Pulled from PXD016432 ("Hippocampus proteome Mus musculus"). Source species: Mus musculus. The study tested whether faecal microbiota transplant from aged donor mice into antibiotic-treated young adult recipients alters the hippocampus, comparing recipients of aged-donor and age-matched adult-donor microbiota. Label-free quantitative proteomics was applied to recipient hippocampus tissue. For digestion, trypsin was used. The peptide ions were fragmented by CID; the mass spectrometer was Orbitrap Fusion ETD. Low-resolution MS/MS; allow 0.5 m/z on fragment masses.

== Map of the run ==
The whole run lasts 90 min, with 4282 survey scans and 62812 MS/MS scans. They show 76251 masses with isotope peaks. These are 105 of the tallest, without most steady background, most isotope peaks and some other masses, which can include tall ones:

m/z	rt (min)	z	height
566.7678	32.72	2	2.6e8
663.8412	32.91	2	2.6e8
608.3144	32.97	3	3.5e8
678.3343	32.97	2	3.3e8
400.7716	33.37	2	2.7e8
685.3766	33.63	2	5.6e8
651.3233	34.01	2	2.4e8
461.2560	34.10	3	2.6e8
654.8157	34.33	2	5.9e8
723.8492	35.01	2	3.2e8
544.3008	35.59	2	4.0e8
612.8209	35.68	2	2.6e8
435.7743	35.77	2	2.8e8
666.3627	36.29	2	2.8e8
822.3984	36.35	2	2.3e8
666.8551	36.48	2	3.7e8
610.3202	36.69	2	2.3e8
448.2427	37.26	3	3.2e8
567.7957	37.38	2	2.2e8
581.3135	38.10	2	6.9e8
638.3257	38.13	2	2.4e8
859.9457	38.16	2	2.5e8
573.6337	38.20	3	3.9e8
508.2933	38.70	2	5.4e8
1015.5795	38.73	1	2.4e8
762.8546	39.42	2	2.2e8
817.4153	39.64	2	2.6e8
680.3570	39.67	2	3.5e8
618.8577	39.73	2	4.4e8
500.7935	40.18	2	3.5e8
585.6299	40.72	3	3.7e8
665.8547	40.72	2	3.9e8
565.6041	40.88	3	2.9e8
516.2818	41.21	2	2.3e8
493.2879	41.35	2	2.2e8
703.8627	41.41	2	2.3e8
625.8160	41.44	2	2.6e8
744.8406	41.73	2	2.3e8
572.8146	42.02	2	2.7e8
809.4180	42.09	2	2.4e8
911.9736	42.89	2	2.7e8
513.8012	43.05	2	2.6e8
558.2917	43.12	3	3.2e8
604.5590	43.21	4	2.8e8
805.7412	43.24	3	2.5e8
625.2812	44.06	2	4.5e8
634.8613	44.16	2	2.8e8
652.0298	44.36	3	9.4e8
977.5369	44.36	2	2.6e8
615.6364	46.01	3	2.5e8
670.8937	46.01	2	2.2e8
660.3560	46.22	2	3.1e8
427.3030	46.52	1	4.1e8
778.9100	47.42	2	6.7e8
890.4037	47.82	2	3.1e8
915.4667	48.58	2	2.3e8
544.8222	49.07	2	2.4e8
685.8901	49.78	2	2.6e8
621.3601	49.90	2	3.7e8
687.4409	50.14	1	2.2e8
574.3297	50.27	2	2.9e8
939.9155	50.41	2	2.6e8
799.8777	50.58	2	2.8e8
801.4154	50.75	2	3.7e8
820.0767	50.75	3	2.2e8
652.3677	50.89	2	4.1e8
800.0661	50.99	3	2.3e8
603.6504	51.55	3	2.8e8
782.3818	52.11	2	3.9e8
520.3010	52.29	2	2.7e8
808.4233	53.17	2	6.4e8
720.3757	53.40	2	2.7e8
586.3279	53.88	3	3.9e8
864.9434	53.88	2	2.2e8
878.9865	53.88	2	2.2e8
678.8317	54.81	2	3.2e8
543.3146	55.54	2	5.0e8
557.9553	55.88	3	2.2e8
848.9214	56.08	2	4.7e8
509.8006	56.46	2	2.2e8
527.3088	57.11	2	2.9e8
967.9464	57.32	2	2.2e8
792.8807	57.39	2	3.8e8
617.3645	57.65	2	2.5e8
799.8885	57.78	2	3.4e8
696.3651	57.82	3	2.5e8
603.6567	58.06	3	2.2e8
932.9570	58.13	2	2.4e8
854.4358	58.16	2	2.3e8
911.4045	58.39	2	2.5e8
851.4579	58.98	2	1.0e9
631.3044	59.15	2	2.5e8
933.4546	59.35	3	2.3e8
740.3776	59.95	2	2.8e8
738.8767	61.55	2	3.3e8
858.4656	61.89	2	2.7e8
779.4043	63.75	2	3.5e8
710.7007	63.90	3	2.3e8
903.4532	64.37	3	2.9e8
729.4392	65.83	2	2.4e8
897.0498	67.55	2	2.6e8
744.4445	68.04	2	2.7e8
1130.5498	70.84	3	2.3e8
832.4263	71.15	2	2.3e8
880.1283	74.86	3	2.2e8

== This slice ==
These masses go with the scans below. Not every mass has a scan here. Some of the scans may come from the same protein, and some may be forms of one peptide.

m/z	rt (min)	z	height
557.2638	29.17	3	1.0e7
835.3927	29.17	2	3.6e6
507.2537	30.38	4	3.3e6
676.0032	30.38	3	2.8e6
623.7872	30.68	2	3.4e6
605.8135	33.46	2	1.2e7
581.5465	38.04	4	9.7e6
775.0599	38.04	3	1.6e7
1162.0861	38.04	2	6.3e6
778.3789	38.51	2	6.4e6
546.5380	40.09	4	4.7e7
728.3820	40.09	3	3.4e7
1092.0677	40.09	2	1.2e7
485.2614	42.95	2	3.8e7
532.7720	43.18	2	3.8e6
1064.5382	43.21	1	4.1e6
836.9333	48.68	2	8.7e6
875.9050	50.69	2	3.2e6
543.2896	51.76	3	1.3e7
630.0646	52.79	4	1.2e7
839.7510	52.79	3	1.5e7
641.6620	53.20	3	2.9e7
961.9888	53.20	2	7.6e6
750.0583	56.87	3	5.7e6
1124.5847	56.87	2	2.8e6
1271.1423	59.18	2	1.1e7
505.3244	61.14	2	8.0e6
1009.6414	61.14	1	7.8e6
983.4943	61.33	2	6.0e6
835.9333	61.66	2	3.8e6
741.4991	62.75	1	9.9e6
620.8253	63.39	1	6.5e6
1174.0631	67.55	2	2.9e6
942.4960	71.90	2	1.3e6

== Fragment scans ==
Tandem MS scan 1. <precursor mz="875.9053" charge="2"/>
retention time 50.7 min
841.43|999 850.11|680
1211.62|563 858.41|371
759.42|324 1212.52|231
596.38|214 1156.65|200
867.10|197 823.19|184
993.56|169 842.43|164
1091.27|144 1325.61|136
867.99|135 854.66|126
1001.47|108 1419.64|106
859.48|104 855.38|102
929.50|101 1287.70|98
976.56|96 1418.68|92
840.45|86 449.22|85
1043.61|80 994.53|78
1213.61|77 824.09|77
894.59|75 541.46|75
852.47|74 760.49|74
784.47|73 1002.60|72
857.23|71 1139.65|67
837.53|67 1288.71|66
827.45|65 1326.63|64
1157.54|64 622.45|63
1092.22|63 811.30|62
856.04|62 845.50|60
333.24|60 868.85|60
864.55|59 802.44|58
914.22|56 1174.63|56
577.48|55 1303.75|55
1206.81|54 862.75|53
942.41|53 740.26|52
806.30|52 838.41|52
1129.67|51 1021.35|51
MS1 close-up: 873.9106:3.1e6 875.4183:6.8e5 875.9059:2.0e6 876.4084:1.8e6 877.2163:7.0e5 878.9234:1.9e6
Top hit: [+43.0058]-SAYSGLQSSSYLMSAR
Probability: 85%
Peak annotations:
333.24 y3
577.48 y5
622.45 b6
740.26 y6
827.45 y7
837.53 b8
867.10 parent-H2O²⁺
993.56 b10-H2O
1001.47 y9
1002.60 y9 M+1
1129.67 y10
1156.65 b11-H2O
1174.63 b11
1287.70 b12
1288.71 b12 M+1
1418.68 b13

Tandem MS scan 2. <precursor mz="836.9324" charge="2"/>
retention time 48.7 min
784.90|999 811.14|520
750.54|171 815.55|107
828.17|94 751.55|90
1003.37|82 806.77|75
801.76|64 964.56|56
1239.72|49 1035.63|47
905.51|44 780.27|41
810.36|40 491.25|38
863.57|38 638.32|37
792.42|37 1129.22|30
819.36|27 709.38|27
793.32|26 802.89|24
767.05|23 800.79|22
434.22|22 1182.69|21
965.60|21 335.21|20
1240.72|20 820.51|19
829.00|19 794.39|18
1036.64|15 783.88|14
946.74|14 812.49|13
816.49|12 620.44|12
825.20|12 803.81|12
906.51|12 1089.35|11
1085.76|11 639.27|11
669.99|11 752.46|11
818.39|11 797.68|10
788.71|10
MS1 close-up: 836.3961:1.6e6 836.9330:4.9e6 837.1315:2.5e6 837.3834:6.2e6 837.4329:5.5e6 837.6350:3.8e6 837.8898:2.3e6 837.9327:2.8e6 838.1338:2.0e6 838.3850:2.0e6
Top hit: [+43.0058]-QYVGFATLPNQVHR
Probability: 85%
Peak annotations:
335.21 b2
434.22 b3
491.25 b4
638.32 b5
639.27 b5 M+1
709.38 b6
750.54 y6
792.42 b7-H2O
810.36 b7
828.17 parent-H2O²⁺
863.57 y7
905.51 b8-H2O
964.56 y8
965.60 y8 M+1
1035.63 y9
1036.64 y9 M+1
1182.69 y10
1239.72 y11
1240.72 y11 M+1

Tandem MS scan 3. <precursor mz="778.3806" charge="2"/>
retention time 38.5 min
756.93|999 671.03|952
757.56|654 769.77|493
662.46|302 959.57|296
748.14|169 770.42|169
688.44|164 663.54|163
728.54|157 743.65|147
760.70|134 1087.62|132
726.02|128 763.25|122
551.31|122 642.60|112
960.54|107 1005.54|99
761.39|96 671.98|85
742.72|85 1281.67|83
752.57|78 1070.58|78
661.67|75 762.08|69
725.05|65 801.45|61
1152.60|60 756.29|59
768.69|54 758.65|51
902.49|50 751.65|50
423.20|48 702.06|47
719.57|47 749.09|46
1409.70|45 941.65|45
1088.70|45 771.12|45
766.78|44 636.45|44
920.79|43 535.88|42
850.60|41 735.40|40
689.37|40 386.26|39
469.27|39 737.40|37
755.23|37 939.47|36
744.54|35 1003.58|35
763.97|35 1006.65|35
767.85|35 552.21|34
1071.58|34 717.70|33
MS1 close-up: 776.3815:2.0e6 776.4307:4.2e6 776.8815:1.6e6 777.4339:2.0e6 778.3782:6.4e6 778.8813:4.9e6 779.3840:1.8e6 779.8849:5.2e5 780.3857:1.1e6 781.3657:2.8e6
Top hit: [+43.0058]-GDGPVQGTIHFEQK
Probability: 85%
Peak annotations:
386.26 y3-H2O
469.27 b5
551.31 y4
552.21 y4 M+1
636.45 b7-H2O
642.60 y11²⁺
671.03 y12²⁺
688.44 y5
689.37 y5 M+1
728.54 y13²⁺
737.40 b8-H2O
769.77 parent-H2O²⁺
801.45 y6
850.60 b9-H2O
902.49 y7
959.57 y8
960.54 y8 M+1
1005.54 b10
1006.65 b10 M+1
1070.58 y9-NH3
1071.58 y9-NH3 M+1
1087.62 y9
1088.70 y9 M+1
1152.60 b11
1281.67 b12
1409.70 b13

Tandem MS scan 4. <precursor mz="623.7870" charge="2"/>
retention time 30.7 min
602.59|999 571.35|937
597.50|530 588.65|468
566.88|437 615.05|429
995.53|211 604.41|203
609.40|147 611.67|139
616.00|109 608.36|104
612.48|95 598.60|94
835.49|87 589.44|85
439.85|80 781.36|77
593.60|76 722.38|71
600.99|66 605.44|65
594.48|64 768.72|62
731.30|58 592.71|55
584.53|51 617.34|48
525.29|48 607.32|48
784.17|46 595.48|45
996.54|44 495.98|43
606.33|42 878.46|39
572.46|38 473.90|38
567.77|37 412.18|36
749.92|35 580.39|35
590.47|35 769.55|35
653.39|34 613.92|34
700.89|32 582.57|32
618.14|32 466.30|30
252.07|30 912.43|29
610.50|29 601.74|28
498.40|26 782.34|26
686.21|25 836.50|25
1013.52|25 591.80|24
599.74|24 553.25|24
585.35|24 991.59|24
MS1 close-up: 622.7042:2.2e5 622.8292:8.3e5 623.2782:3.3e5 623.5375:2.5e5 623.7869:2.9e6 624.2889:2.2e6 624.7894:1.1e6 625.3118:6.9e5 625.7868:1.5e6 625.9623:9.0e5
Top hit: [+43.0058]-AHC[+57.0215]IQQMTSK
Probability: 85%
Peak annotations:
252.07 b2
412.18 b3
466.30 y4
525.29 b4
566.88 y9²⁺
615.05 parent-H2O²⁺
653.39 b5
722.38 y6
781.36 b6
782.34 b6 M+1
835.49 y7
836.50 y7 M+1
912.43 b7
995.53 y8
1013.52 b8

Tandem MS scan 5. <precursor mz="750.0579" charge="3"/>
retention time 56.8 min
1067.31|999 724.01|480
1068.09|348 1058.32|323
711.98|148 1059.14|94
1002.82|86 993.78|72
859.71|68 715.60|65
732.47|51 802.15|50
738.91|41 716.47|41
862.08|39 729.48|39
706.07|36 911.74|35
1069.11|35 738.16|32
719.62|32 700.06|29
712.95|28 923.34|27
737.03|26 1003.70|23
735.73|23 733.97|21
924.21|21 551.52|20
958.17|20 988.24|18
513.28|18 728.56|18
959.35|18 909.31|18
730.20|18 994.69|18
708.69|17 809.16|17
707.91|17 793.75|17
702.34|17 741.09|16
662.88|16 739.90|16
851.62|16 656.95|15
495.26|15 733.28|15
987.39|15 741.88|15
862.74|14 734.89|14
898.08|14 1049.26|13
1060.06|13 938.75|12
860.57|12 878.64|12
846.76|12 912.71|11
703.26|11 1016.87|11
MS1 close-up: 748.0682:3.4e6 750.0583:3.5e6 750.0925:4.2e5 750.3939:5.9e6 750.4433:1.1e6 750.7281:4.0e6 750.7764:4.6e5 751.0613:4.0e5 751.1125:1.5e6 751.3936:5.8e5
Top hit: ESNTVFSFLGLKPRPASTAEP
Probability: 90%
Peak annotations:
711.98 b20³⁺
859.71 y16²⁺
1002.82 b19²⁺
1058.32 b20-H2O²⁺
1067.31 b20²⁺

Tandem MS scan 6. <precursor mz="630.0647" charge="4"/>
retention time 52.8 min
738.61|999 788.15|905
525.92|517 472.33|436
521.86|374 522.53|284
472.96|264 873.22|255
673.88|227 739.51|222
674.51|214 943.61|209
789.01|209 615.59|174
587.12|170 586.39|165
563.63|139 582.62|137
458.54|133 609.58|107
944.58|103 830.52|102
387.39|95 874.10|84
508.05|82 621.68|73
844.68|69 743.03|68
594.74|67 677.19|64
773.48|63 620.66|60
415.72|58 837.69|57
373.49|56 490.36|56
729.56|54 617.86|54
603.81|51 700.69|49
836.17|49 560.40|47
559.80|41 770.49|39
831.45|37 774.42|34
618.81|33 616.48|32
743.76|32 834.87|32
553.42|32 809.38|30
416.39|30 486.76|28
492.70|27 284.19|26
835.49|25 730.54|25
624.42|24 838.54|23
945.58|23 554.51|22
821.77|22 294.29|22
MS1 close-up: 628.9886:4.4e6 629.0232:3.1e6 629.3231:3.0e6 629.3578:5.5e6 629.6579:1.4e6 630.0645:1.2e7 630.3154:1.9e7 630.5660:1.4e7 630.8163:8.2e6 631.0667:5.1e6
Top hit: GRLYPWGIVEVENQAHC[+57.0215]DFVK
Probability: 99%
Peak annotations:
387.39 b6²⁺
472.33 b8²⁺
508.05 y4
521.86 b9²⁺
525.92 y13³⁺
582.62 y15³⁺
586.39 b10²⁺
587.12 b5
624.42 y10²⁺
673.88 y11²⁺
738.61 y12²⁺
773.48 b6
774.42 b6 M+1
788.15 y13²⁺
830.52 b7
831.45 b7 M+1
873.22 y15²⁺
943.61 b8
944.58 b8 M+1

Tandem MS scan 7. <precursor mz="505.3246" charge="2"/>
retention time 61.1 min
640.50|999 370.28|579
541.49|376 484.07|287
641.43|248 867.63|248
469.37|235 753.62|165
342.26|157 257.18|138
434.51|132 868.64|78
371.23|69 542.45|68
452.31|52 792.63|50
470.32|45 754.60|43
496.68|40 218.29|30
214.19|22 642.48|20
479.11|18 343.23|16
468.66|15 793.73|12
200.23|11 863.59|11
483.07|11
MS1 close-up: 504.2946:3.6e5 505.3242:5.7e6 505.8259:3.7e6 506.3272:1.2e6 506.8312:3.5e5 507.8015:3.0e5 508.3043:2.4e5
Top hit: [+43.0058]-VNIVPLIAK
Probability: 90%
Peak annotations:
200.23 y2-H2O
218.29 y2
257.18 b2
342.26 a3
370.28 b3
371.23 b3 M+1
434.51 y8²⁺
452.31 b4-NH3
469.37 b4
470.32 b4 M+1
541.49 y5
542.45 y5 M+1
640.50 y6
641.43 y6 M+1
753.62 y7
754.60 y7 M+1
792.63 b7
793.73 b7 M+1
863.59 b8
867.63 y8
868.64 y8 M+1

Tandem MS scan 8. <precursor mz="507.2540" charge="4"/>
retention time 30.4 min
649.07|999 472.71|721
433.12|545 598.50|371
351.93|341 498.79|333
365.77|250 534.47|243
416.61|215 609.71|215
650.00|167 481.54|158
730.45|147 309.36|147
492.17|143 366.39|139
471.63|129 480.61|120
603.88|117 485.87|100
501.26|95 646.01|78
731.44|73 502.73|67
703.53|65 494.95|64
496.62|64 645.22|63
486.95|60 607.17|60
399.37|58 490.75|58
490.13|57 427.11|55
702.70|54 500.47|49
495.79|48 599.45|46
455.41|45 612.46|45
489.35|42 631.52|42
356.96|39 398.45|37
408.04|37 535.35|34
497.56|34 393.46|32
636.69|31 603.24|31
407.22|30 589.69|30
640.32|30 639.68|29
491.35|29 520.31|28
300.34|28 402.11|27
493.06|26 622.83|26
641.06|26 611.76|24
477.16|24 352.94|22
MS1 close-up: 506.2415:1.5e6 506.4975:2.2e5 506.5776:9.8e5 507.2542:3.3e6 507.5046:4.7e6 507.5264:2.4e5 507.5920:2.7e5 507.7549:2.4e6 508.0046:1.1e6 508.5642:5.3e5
Top hit: TVRYPITQSRPGC[+57.0215]YGDR
Probability: 99%
Peak annotations:
309.36 b5²⁺
365.77 b6²⁺
416.61 b7²⁺
433.12 y11³⁺
480.61 b8²⁺
492.17 y4-H2O or a4
520.31 b4
534.47 y9²⁺
598.50 y10²⁺
649.07 y11²⁺
730.45 b6
731.44 b6 M+1

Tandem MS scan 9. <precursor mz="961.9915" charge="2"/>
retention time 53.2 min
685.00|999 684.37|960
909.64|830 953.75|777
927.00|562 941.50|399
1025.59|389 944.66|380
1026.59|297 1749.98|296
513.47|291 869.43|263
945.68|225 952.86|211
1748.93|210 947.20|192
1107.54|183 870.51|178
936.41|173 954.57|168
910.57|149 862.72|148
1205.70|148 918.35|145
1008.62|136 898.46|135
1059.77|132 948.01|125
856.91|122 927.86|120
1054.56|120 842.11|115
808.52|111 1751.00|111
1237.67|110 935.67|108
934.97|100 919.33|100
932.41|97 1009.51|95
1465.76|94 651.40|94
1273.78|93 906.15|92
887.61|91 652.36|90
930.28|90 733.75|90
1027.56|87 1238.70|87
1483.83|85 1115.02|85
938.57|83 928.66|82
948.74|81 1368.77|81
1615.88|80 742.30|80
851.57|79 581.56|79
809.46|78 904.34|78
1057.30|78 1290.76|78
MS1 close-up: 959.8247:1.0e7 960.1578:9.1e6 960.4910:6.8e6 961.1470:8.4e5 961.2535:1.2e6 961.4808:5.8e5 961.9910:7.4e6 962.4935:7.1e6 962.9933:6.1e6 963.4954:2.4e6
Top hit: AQLQDLNDRFASFIER
Probability: 90%
Peak annotations:
513.47 y8²⁺
651.40 y5 or b6-H2O
684.37 y11²⁺
742.30 y12²⁺
851.57 y7-H2O
862.72 y14²⁺
869.43 y7
870.51 y7 M+1
898.46 b8
952.86 parent-H2O²⁺
1008.62 y8-NH3
1009.51 y8-NH3 M+1
1025.59 y8
1026.59 y8 M+1
1054.56 b9
1237.67 y10-NH3
1238.70 y10-NH3 M+1
1465.76 y12-NH3
1748.93 b15

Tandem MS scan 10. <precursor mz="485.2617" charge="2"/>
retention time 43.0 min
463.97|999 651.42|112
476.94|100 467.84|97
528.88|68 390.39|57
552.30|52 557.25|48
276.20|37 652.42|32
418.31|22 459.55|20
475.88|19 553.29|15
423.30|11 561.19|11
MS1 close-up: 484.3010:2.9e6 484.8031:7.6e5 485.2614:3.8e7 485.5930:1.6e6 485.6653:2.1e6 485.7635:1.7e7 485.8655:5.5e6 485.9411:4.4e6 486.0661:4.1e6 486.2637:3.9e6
Top hit: [+43.0058]-FKVETFR
Probability: 85%
Peak annotations:
418.31 b3
423.30 y3
552.30 y4
553.29 y4 M+1
651.42 y5
652.42 y5 M+1

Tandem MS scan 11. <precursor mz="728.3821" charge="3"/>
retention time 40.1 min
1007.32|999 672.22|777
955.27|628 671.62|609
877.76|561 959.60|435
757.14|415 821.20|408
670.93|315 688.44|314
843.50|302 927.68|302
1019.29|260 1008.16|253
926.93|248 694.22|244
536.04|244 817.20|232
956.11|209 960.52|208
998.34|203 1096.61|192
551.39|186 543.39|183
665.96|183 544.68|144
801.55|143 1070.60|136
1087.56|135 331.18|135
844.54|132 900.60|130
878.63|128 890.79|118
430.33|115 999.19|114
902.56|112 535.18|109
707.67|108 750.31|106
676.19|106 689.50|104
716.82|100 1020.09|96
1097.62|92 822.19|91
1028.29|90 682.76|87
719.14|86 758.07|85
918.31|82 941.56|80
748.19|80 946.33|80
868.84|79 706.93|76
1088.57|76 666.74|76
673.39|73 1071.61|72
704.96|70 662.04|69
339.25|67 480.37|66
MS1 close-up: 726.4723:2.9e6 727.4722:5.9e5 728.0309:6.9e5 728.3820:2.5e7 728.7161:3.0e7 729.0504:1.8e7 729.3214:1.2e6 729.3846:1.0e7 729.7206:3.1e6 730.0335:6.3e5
Relative to scan 3, the neutral mass is about 627.38 Da heavier. The peaks in common include scan 3's y4, y5, y6, y7, y8, y9 and y12²⁺. Moved by the same mass: that scan's b5 to 1096.61 (b11 here).
Top hit: AVC[+57.0215]VLKGDGPVQGTIHFEQK
Probability: 99%
Peak annotations:
331.18 b3
430.33 b4
543.39 b5
551.39 y4
662.04 y12-H2O²⁺
670.93 y12²⁺
688.44 y5
689.50 y5 M+1
704.96 y19³⁺
757.14 y14²⁺
801.55 y6
817.20 b16²⁺
821.20 y15²⁺
843.50 b8
844.54 b8 M+1
877.76 y16²⁺
890.79 b17²⁺
900.60 b9
902.56 y7
941.56 y8-H2O
955.27 b18²⁺
959.60 y8
960.52 y8 M+1
1007.32 y18²⁺
1019.29 b19²⁺
1070.60 y9-NH3
1071.61 y9-NH3 M+1
1087.56 y9
1088.57 y9 M+1
1096.61 b11
1097.62 b11 M+1

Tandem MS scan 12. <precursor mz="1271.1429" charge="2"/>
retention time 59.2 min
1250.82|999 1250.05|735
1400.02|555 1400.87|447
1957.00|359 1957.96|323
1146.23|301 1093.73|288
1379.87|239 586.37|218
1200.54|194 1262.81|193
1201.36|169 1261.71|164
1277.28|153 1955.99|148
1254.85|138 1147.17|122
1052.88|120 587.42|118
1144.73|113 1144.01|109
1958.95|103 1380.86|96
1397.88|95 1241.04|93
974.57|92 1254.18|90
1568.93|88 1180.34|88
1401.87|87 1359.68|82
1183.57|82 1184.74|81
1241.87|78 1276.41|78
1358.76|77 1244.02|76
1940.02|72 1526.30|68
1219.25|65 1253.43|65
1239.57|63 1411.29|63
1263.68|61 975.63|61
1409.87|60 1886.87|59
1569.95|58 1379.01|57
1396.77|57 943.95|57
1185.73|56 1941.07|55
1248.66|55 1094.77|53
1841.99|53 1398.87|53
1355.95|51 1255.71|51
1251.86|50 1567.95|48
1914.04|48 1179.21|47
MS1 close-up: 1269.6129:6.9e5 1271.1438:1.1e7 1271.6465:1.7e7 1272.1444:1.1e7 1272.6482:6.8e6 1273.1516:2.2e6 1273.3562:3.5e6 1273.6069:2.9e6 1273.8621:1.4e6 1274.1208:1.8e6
Top hit: [+43.0058]-VLTPTQVMNRPSSISWDGLDPGK
Probability: 35%
Peak annotations:
586.37 y6
974.57 y9
975.63 y9 M+1
1144.01 y21²⁺
1183.57 b10
1200.54 y22²⁺
1261.71 y12
1358.76 y13
1359.68 y13 M+1
1567.95 b14
1841.99 y17-NH3
1955.99 b17

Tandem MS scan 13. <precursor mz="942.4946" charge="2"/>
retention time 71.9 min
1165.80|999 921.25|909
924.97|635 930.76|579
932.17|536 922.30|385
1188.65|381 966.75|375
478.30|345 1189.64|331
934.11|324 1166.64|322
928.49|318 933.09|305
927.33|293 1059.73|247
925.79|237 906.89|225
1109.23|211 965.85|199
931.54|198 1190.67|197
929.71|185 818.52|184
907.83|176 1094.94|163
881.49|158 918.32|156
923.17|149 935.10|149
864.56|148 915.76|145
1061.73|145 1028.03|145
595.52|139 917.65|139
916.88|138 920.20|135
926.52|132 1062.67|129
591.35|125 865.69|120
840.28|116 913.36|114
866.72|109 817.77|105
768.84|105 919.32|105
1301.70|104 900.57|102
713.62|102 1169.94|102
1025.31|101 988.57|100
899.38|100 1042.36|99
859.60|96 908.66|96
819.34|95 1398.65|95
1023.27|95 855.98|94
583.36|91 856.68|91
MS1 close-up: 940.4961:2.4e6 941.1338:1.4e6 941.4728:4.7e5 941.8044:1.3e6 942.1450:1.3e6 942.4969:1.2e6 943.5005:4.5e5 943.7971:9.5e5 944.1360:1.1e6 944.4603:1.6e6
Top hit: unknown

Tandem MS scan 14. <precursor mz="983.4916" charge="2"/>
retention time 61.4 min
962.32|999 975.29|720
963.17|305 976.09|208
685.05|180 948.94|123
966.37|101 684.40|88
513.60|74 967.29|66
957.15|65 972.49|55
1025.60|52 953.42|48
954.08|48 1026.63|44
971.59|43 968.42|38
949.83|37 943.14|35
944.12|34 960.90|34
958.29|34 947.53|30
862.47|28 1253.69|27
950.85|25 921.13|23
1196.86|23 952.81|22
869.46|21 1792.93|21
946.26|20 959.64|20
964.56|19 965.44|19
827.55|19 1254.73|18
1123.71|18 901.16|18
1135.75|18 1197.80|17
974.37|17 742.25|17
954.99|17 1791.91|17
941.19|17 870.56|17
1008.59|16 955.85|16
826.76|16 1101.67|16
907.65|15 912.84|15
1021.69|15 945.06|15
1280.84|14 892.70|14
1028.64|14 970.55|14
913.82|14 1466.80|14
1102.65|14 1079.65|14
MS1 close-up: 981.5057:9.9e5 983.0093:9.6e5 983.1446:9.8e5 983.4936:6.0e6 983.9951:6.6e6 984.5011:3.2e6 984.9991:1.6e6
Against scan 9, this peptide measures about 43.00 Da heavier. Recurring here: scan 9's y7, y8, y8²⁺ and y14²⁺.
Top hit: [+43.0058]-AQLQDLNDRFASFIER
Probability: 70%
Peak annotations:
513.60 y8²⁺
684.40 a6 or y11²⁺
862.47 y14²⁺
869.46 y7
975.29 parent-NH3²⁺
1025.60 y8

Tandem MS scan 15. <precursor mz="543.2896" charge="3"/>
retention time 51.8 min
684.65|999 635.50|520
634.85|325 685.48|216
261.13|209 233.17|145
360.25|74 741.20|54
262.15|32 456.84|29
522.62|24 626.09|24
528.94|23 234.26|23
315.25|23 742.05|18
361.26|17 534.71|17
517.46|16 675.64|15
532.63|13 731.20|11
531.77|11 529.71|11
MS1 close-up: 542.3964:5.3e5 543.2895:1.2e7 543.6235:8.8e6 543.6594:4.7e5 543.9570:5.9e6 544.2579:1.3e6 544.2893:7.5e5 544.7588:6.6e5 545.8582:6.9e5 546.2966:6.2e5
Top hit: FLVPDHVNMSELVK
Probability: 90%
Peak annotations:
233.17 a2
261.13 b2
360.25 b3
361.26 b3 M+1
456.84 y12³⁺
528.94 y9²⁺
634.85 y11²⁺
635.50 b11²⁺
684.65 y12²⁺

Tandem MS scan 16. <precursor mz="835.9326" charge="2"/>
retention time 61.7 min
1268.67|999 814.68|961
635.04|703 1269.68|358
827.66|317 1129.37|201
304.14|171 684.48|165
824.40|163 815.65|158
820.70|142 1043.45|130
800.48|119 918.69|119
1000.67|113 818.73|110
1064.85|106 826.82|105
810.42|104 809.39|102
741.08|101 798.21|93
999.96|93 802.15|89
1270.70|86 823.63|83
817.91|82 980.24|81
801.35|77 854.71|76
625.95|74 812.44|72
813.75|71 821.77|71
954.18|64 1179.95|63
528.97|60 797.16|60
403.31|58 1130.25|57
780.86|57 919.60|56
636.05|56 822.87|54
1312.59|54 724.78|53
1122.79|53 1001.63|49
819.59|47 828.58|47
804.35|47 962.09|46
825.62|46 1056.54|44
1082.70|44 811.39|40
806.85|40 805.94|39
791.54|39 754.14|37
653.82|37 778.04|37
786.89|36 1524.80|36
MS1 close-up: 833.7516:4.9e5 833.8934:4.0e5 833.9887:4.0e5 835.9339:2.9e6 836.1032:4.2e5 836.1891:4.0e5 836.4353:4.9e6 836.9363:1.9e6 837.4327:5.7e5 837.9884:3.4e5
Relative to scan 15, the neutral mass is about 43.00 Da heavier. Recurring here: that scan's y9²⁺, y11²⁺ and y12²⁺. Shifted by that mass: that scan's b2 to 304.14, b3 to 403.31.
Top hit: [+43.0058]-FLVPDHVNMSELVK
Probability: 85%
Peak annotations:
304.14 b2
403.31 b3
528.97 y9²⁺
635.04 y11²⁺
684.48 y12²⁺
741.08 y13²⁺
820.70 y7
821.77 y7 M+1
826.82 parent-H2O²⁺
1056.54 y9
1268.67 y11
1269.68 y11 M+1
1312.59 b11
1524.80 b13

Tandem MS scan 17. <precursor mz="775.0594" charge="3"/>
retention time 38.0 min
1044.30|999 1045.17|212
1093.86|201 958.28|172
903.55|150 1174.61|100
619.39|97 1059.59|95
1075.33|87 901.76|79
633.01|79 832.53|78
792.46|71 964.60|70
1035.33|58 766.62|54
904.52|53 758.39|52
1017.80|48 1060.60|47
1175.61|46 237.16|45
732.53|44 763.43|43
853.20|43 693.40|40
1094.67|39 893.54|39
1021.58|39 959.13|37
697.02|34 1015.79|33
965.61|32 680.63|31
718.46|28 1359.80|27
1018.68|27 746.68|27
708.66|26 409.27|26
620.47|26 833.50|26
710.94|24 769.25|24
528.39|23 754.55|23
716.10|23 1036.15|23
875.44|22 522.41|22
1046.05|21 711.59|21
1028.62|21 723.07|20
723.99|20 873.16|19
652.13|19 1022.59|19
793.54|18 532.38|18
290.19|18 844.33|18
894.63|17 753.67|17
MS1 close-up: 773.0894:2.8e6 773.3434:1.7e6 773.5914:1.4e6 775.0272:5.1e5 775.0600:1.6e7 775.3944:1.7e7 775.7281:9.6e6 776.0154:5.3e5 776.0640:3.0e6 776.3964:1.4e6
Top hit: HVGDLGNVTAGKDGVANVSIEDR
Probability: 99%
Peak annotations:
237.16 b2
290.19 y2
409.27 b4
522.41 b5
532.38 y4
619.39 y5
620.47 y5 M+1
633.01 b13²⁺
680.63 y13²⁺
693.40 b7
710.94 b15²⁺
716.10 y14²⁺
718.46 y6
746.68 b16²⁺
766.62 y15²⁺
792.46 b8
793.54 b8 M+1
832.53 y7
833.50 y7 M+1
853.20 b18²⁺
875.44 b9-H2O
893.54 b9
894.63 b9 M+1
901.76 y18²⁺
903.55 y8
904.52 y8 M+1
958.28 y19²⁺
964.60 b10
965.61 b10 M+1
1015.79 y20²⁺
1017.80 b21²⁺
1021.58 b11
1022.59 b11 M+1
1044.30 y21²⁺
1059.59 y10
1060.60 y10 M+1
1075.33 b22²⁺
1093.86 y22²⁺
1174.61 y11
1175.61 y11 M+1
1359.80 y13

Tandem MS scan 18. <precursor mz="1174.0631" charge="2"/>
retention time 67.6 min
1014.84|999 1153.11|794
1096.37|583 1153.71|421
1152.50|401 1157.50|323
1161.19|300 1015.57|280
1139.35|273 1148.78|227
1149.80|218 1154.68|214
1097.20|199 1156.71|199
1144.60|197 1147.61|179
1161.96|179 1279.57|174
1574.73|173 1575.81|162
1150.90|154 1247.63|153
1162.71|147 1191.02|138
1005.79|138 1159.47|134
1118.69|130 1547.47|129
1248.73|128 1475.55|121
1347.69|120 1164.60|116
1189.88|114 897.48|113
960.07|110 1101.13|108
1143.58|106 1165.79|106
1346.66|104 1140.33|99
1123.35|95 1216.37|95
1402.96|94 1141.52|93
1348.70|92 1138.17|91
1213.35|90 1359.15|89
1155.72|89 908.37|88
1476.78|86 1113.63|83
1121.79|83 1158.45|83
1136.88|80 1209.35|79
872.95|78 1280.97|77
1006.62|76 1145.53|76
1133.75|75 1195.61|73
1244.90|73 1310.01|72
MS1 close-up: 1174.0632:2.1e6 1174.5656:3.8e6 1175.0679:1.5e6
Top hit: [+43.0058]-LYPWGIVEVENQAHC[+57.0215]DFVK
Probability: 35%
Peak annotations:
872.95 y15²⁺
1014.84 y17²⁺
1096.37 y18²⁺
1118.69 y9
1247.63 y10
1248.73 y10 M+1
1346.66 y11
1475.55 y12
1574.73 y13
1575.81 y13 M+1

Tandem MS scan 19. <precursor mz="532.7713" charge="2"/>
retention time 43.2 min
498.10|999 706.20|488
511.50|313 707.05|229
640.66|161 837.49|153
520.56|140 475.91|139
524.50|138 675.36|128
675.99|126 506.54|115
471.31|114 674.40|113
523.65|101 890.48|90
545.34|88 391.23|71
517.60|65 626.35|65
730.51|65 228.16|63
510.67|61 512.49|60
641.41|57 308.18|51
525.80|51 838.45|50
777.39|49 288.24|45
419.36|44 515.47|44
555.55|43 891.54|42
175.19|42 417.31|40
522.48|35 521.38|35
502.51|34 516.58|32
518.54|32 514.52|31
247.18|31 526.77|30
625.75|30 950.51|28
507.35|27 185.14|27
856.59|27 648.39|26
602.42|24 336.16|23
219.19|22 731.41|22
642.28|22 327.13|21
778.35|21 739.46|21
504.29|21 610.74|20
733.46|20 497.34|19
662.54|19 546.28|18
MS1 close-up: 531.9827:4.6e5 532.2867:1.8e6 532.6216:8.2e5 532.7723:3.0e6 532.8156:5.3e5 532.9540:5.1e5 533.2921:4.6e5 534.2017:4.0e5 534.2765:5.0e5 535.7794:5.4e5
Top hit: [+43.0058]-ALYEQEIR
Probability: 90%
Peak annotations:
175.19 y1
228.16 b2
288.24 y2
391.23 b3
417.31 y3
475.91 y7²⁺
523.65 parent-H2O²⁺
545.34 y4
546.28 y4 M+1
648.39 b5
674.40 y5
777.39 b6
778.35 b6 M+1
837.49 y6
838.45 y6 M+1
890.48 b7
891.54 b7 M+1
950.51 y7

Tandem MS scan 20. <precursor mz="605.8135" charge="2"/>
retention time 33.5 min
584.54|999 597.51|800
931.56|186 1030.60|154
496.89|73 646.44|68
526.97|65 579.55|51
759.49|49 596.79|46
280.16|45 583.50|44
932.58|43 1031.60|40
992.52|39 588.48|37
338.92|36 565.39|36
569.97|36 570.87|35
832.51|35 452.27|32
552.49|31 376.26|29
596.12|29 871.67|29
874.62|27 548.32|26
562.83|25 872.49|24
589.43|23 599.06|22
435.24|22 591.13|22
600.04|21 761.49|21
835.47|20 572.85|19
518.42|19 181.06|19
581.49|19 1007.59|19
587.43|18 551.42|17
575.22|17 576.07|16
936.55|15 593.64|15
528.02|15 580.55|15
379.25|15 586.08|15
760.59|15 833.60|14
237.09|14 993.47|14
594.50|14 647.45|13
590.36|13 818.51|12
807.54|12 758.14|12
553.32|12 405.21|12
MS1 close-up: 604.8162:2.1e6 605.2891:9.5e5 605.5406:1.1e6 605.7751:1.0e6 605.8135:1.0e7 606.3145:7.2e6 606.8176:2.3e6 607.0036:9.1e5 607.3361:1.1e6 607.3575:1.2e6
Top hit: [+43.0058]-HVGDLGNVTAGK
Probability: 85%
Peak annotations:
280.16 b2
376.26 y4
435.24 b4-NH3
452.27 b4
548.32 b5-NH3
565.39 b5
646.44 y7
647.45 y7 M+1
759.49 y8
760.59 y8 M+1
874.62 y9
931.56 y10
932.58 y10 M+1
1030.60 y11
1031.60 y11 M+1

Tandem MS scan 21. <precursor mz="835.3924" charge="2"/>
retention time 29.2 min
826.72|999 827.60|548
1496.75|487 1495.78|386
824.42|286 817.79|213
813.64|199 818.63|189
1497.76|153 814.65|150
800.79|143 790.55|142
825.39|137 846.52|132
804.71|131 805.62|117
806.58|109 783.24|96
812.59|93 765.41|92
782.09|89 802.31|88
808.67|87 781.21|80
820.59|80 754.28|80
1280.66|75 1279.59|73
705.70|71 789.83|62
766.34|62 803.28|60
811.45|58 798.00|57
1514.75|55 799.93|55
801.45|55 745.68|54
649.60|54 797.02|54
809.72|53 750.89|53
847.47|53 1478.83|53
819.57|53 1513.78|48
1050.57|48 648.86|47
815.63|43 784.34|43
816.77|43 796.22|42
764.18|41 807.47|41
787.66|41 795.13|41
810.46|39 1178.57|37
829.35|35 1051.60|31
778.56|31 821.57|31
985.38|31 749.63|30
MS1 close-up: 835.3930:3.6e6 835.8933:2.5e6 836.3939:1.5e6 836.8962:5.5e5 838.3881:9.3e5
Top hit: YPITQSRPGC[+57.0215]YGDR
Probability: 90%
Peak annotations:
648.86 y11²⁺
824.42 y7
825.39 y7 M+1
826.72 parent-H2O²⁺
846.52 b7
847.47 b7 M+1
1050.57 y9-NH3
1051.60 y9-NH3 M+1
1178.57 y10-NH3
1279.59 y11-NH3
1478.83 b13-NH3
1495.78 b13

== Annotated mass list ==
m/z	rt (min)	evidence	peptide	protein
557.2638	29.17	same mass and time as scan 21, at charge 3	YPITQSRPGC[+57.0215]YGDR	Ncan
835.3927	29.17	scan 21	YPITQSRPGC[+57.0215]YGDR	Ncan
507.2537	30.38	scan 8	TVRYPITQSRPGC[+57.0215]YGDR	Ncan
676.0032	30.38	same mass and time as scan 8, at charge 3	TVRYPITQSRPGC[+57.0215]YGDR	Ncan
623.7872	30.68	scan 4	[+43.0058]-AHC[+57.0215]IQQMTSK	Septin5
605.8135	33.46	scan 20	[+43.0058]-HVGDLGNVTAGK	Sod1
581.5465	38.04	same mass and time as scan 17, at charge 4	HVGDLGNVTAGKDGVANVSIEDR	Sod1
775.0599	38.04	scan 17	HVGDLGNVTAGKDGVANVSIEDR	Sod1
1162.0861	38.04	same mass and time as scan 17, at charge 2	HVGDLGNVTAGKDGVANVSIEDR	Sod1
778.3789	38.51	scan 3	[+43.0058]-GDGPVQGTIHFEQK	Sod1
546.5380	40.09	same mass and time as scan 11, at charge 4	AVC[+57.0215]VLKGDGPVQGTIHFEQK	Sod1
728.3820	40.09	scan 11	AVC[+57.0215]VLKGDGPVQGTIHFEQK	Sod1
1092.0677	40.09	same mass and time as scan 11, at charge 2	AVC[+57.0215]VLKGDGPVQGTIHFEQK	Sod1
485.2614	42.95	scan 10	[+43.0058]-FKVETFR	Pebp1
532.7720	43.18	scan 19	[+43.0058]-ALYEQEIR	Nefl
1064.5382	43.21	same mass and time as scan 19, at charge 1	[+43.0058]-ALYEQEIR	Nefl
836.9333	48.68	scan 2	[+43.0058]-QYVGFATLPNQVHR	Septin5
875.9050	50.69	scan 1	[+43.0058]-SAYSGLQSSSYLMSAR	Nefl
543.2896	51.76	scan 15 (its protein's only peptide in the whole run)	FLVPDHVNMSELVK	Map1lc3a (rests on one peptide)
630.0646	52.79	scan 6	GRLYPWGIVEVENQAHC[+57.0215]DFVK	Septin5
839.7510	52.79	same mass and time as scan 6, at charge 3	GRLYPWGIVEVENQAHC[+57.0215]DFVK	Septin5
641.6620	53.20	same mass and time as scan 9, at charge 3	AQLQDLNDRFASFIER	Nefl
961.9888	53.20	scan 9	AQLQDLNDRFASFIER	Nefl
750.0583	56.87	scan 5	ESNTVFSFLGLKPRPASTAEP	Sh3bgrl2
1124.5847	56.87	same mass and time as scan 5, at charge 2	ESNTVFSFLGLKPRPASTAEP	Sh3bgrl2
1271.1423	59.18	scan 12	[+43.0058]-VLTPTQVMNRPSSISWDGLDPGK (only a guess)	Pebp1, if the peptide is right
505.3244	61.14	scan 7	[+43.0058]-VNIVPLIAK	Septin5 (or a close relative)
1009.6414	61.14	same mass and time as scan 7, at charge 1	[+43.0058]-VNIVPLIAK	Septin5 (or a close relative)
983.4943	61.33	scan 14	[+43.0058]-AQLQDLNDRFASFIER (uncertain)	Nefl, if the peptide is right
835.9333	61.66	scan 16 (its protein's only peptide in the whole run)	[+43.0058]-FLVPDHVNMSELVK	Map1lc3a (rests on one peptide)
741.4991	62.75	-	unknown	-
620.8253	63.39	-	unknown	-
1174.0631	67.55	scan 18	[+43.0058]-LYPWGIVEVENQAHC[+57.0215]DFVK (only a guess)	Septin5, if the peptide is right
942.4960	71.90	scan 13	unknown	-

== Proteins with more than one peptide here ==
- Scans 1, 9 and 19: 3 peptides of Neurofilament light polypeptide (Nefl, P08551). These scans cover residues 92-107, 137-144 and 423-438 of its 543 residues. Scan 14 may belong here too.
- Scans 2, 4, 6 and 7: 4 peptides of Septin-5 (Septin5, Q9Z2Q6). These scans cover residues 23-36, 182-190, 262-282 and 309-318 of its 369 residues. 1 of the peptides could also come from a close relative. Scan 18 may belong here too.
- Scans 3, 11, 17 and 20: 4 peptides of Superoxide dismutase [Cu-Zn] (Sod1, P08228). These scans cover residues 5-24 and 81-103 of its 154 residues.
- Scans 8 and 21: 2 peptides of Neurocan core protein (Ncan, P55066). These scans cover residues 214-230 of its 1268 residues.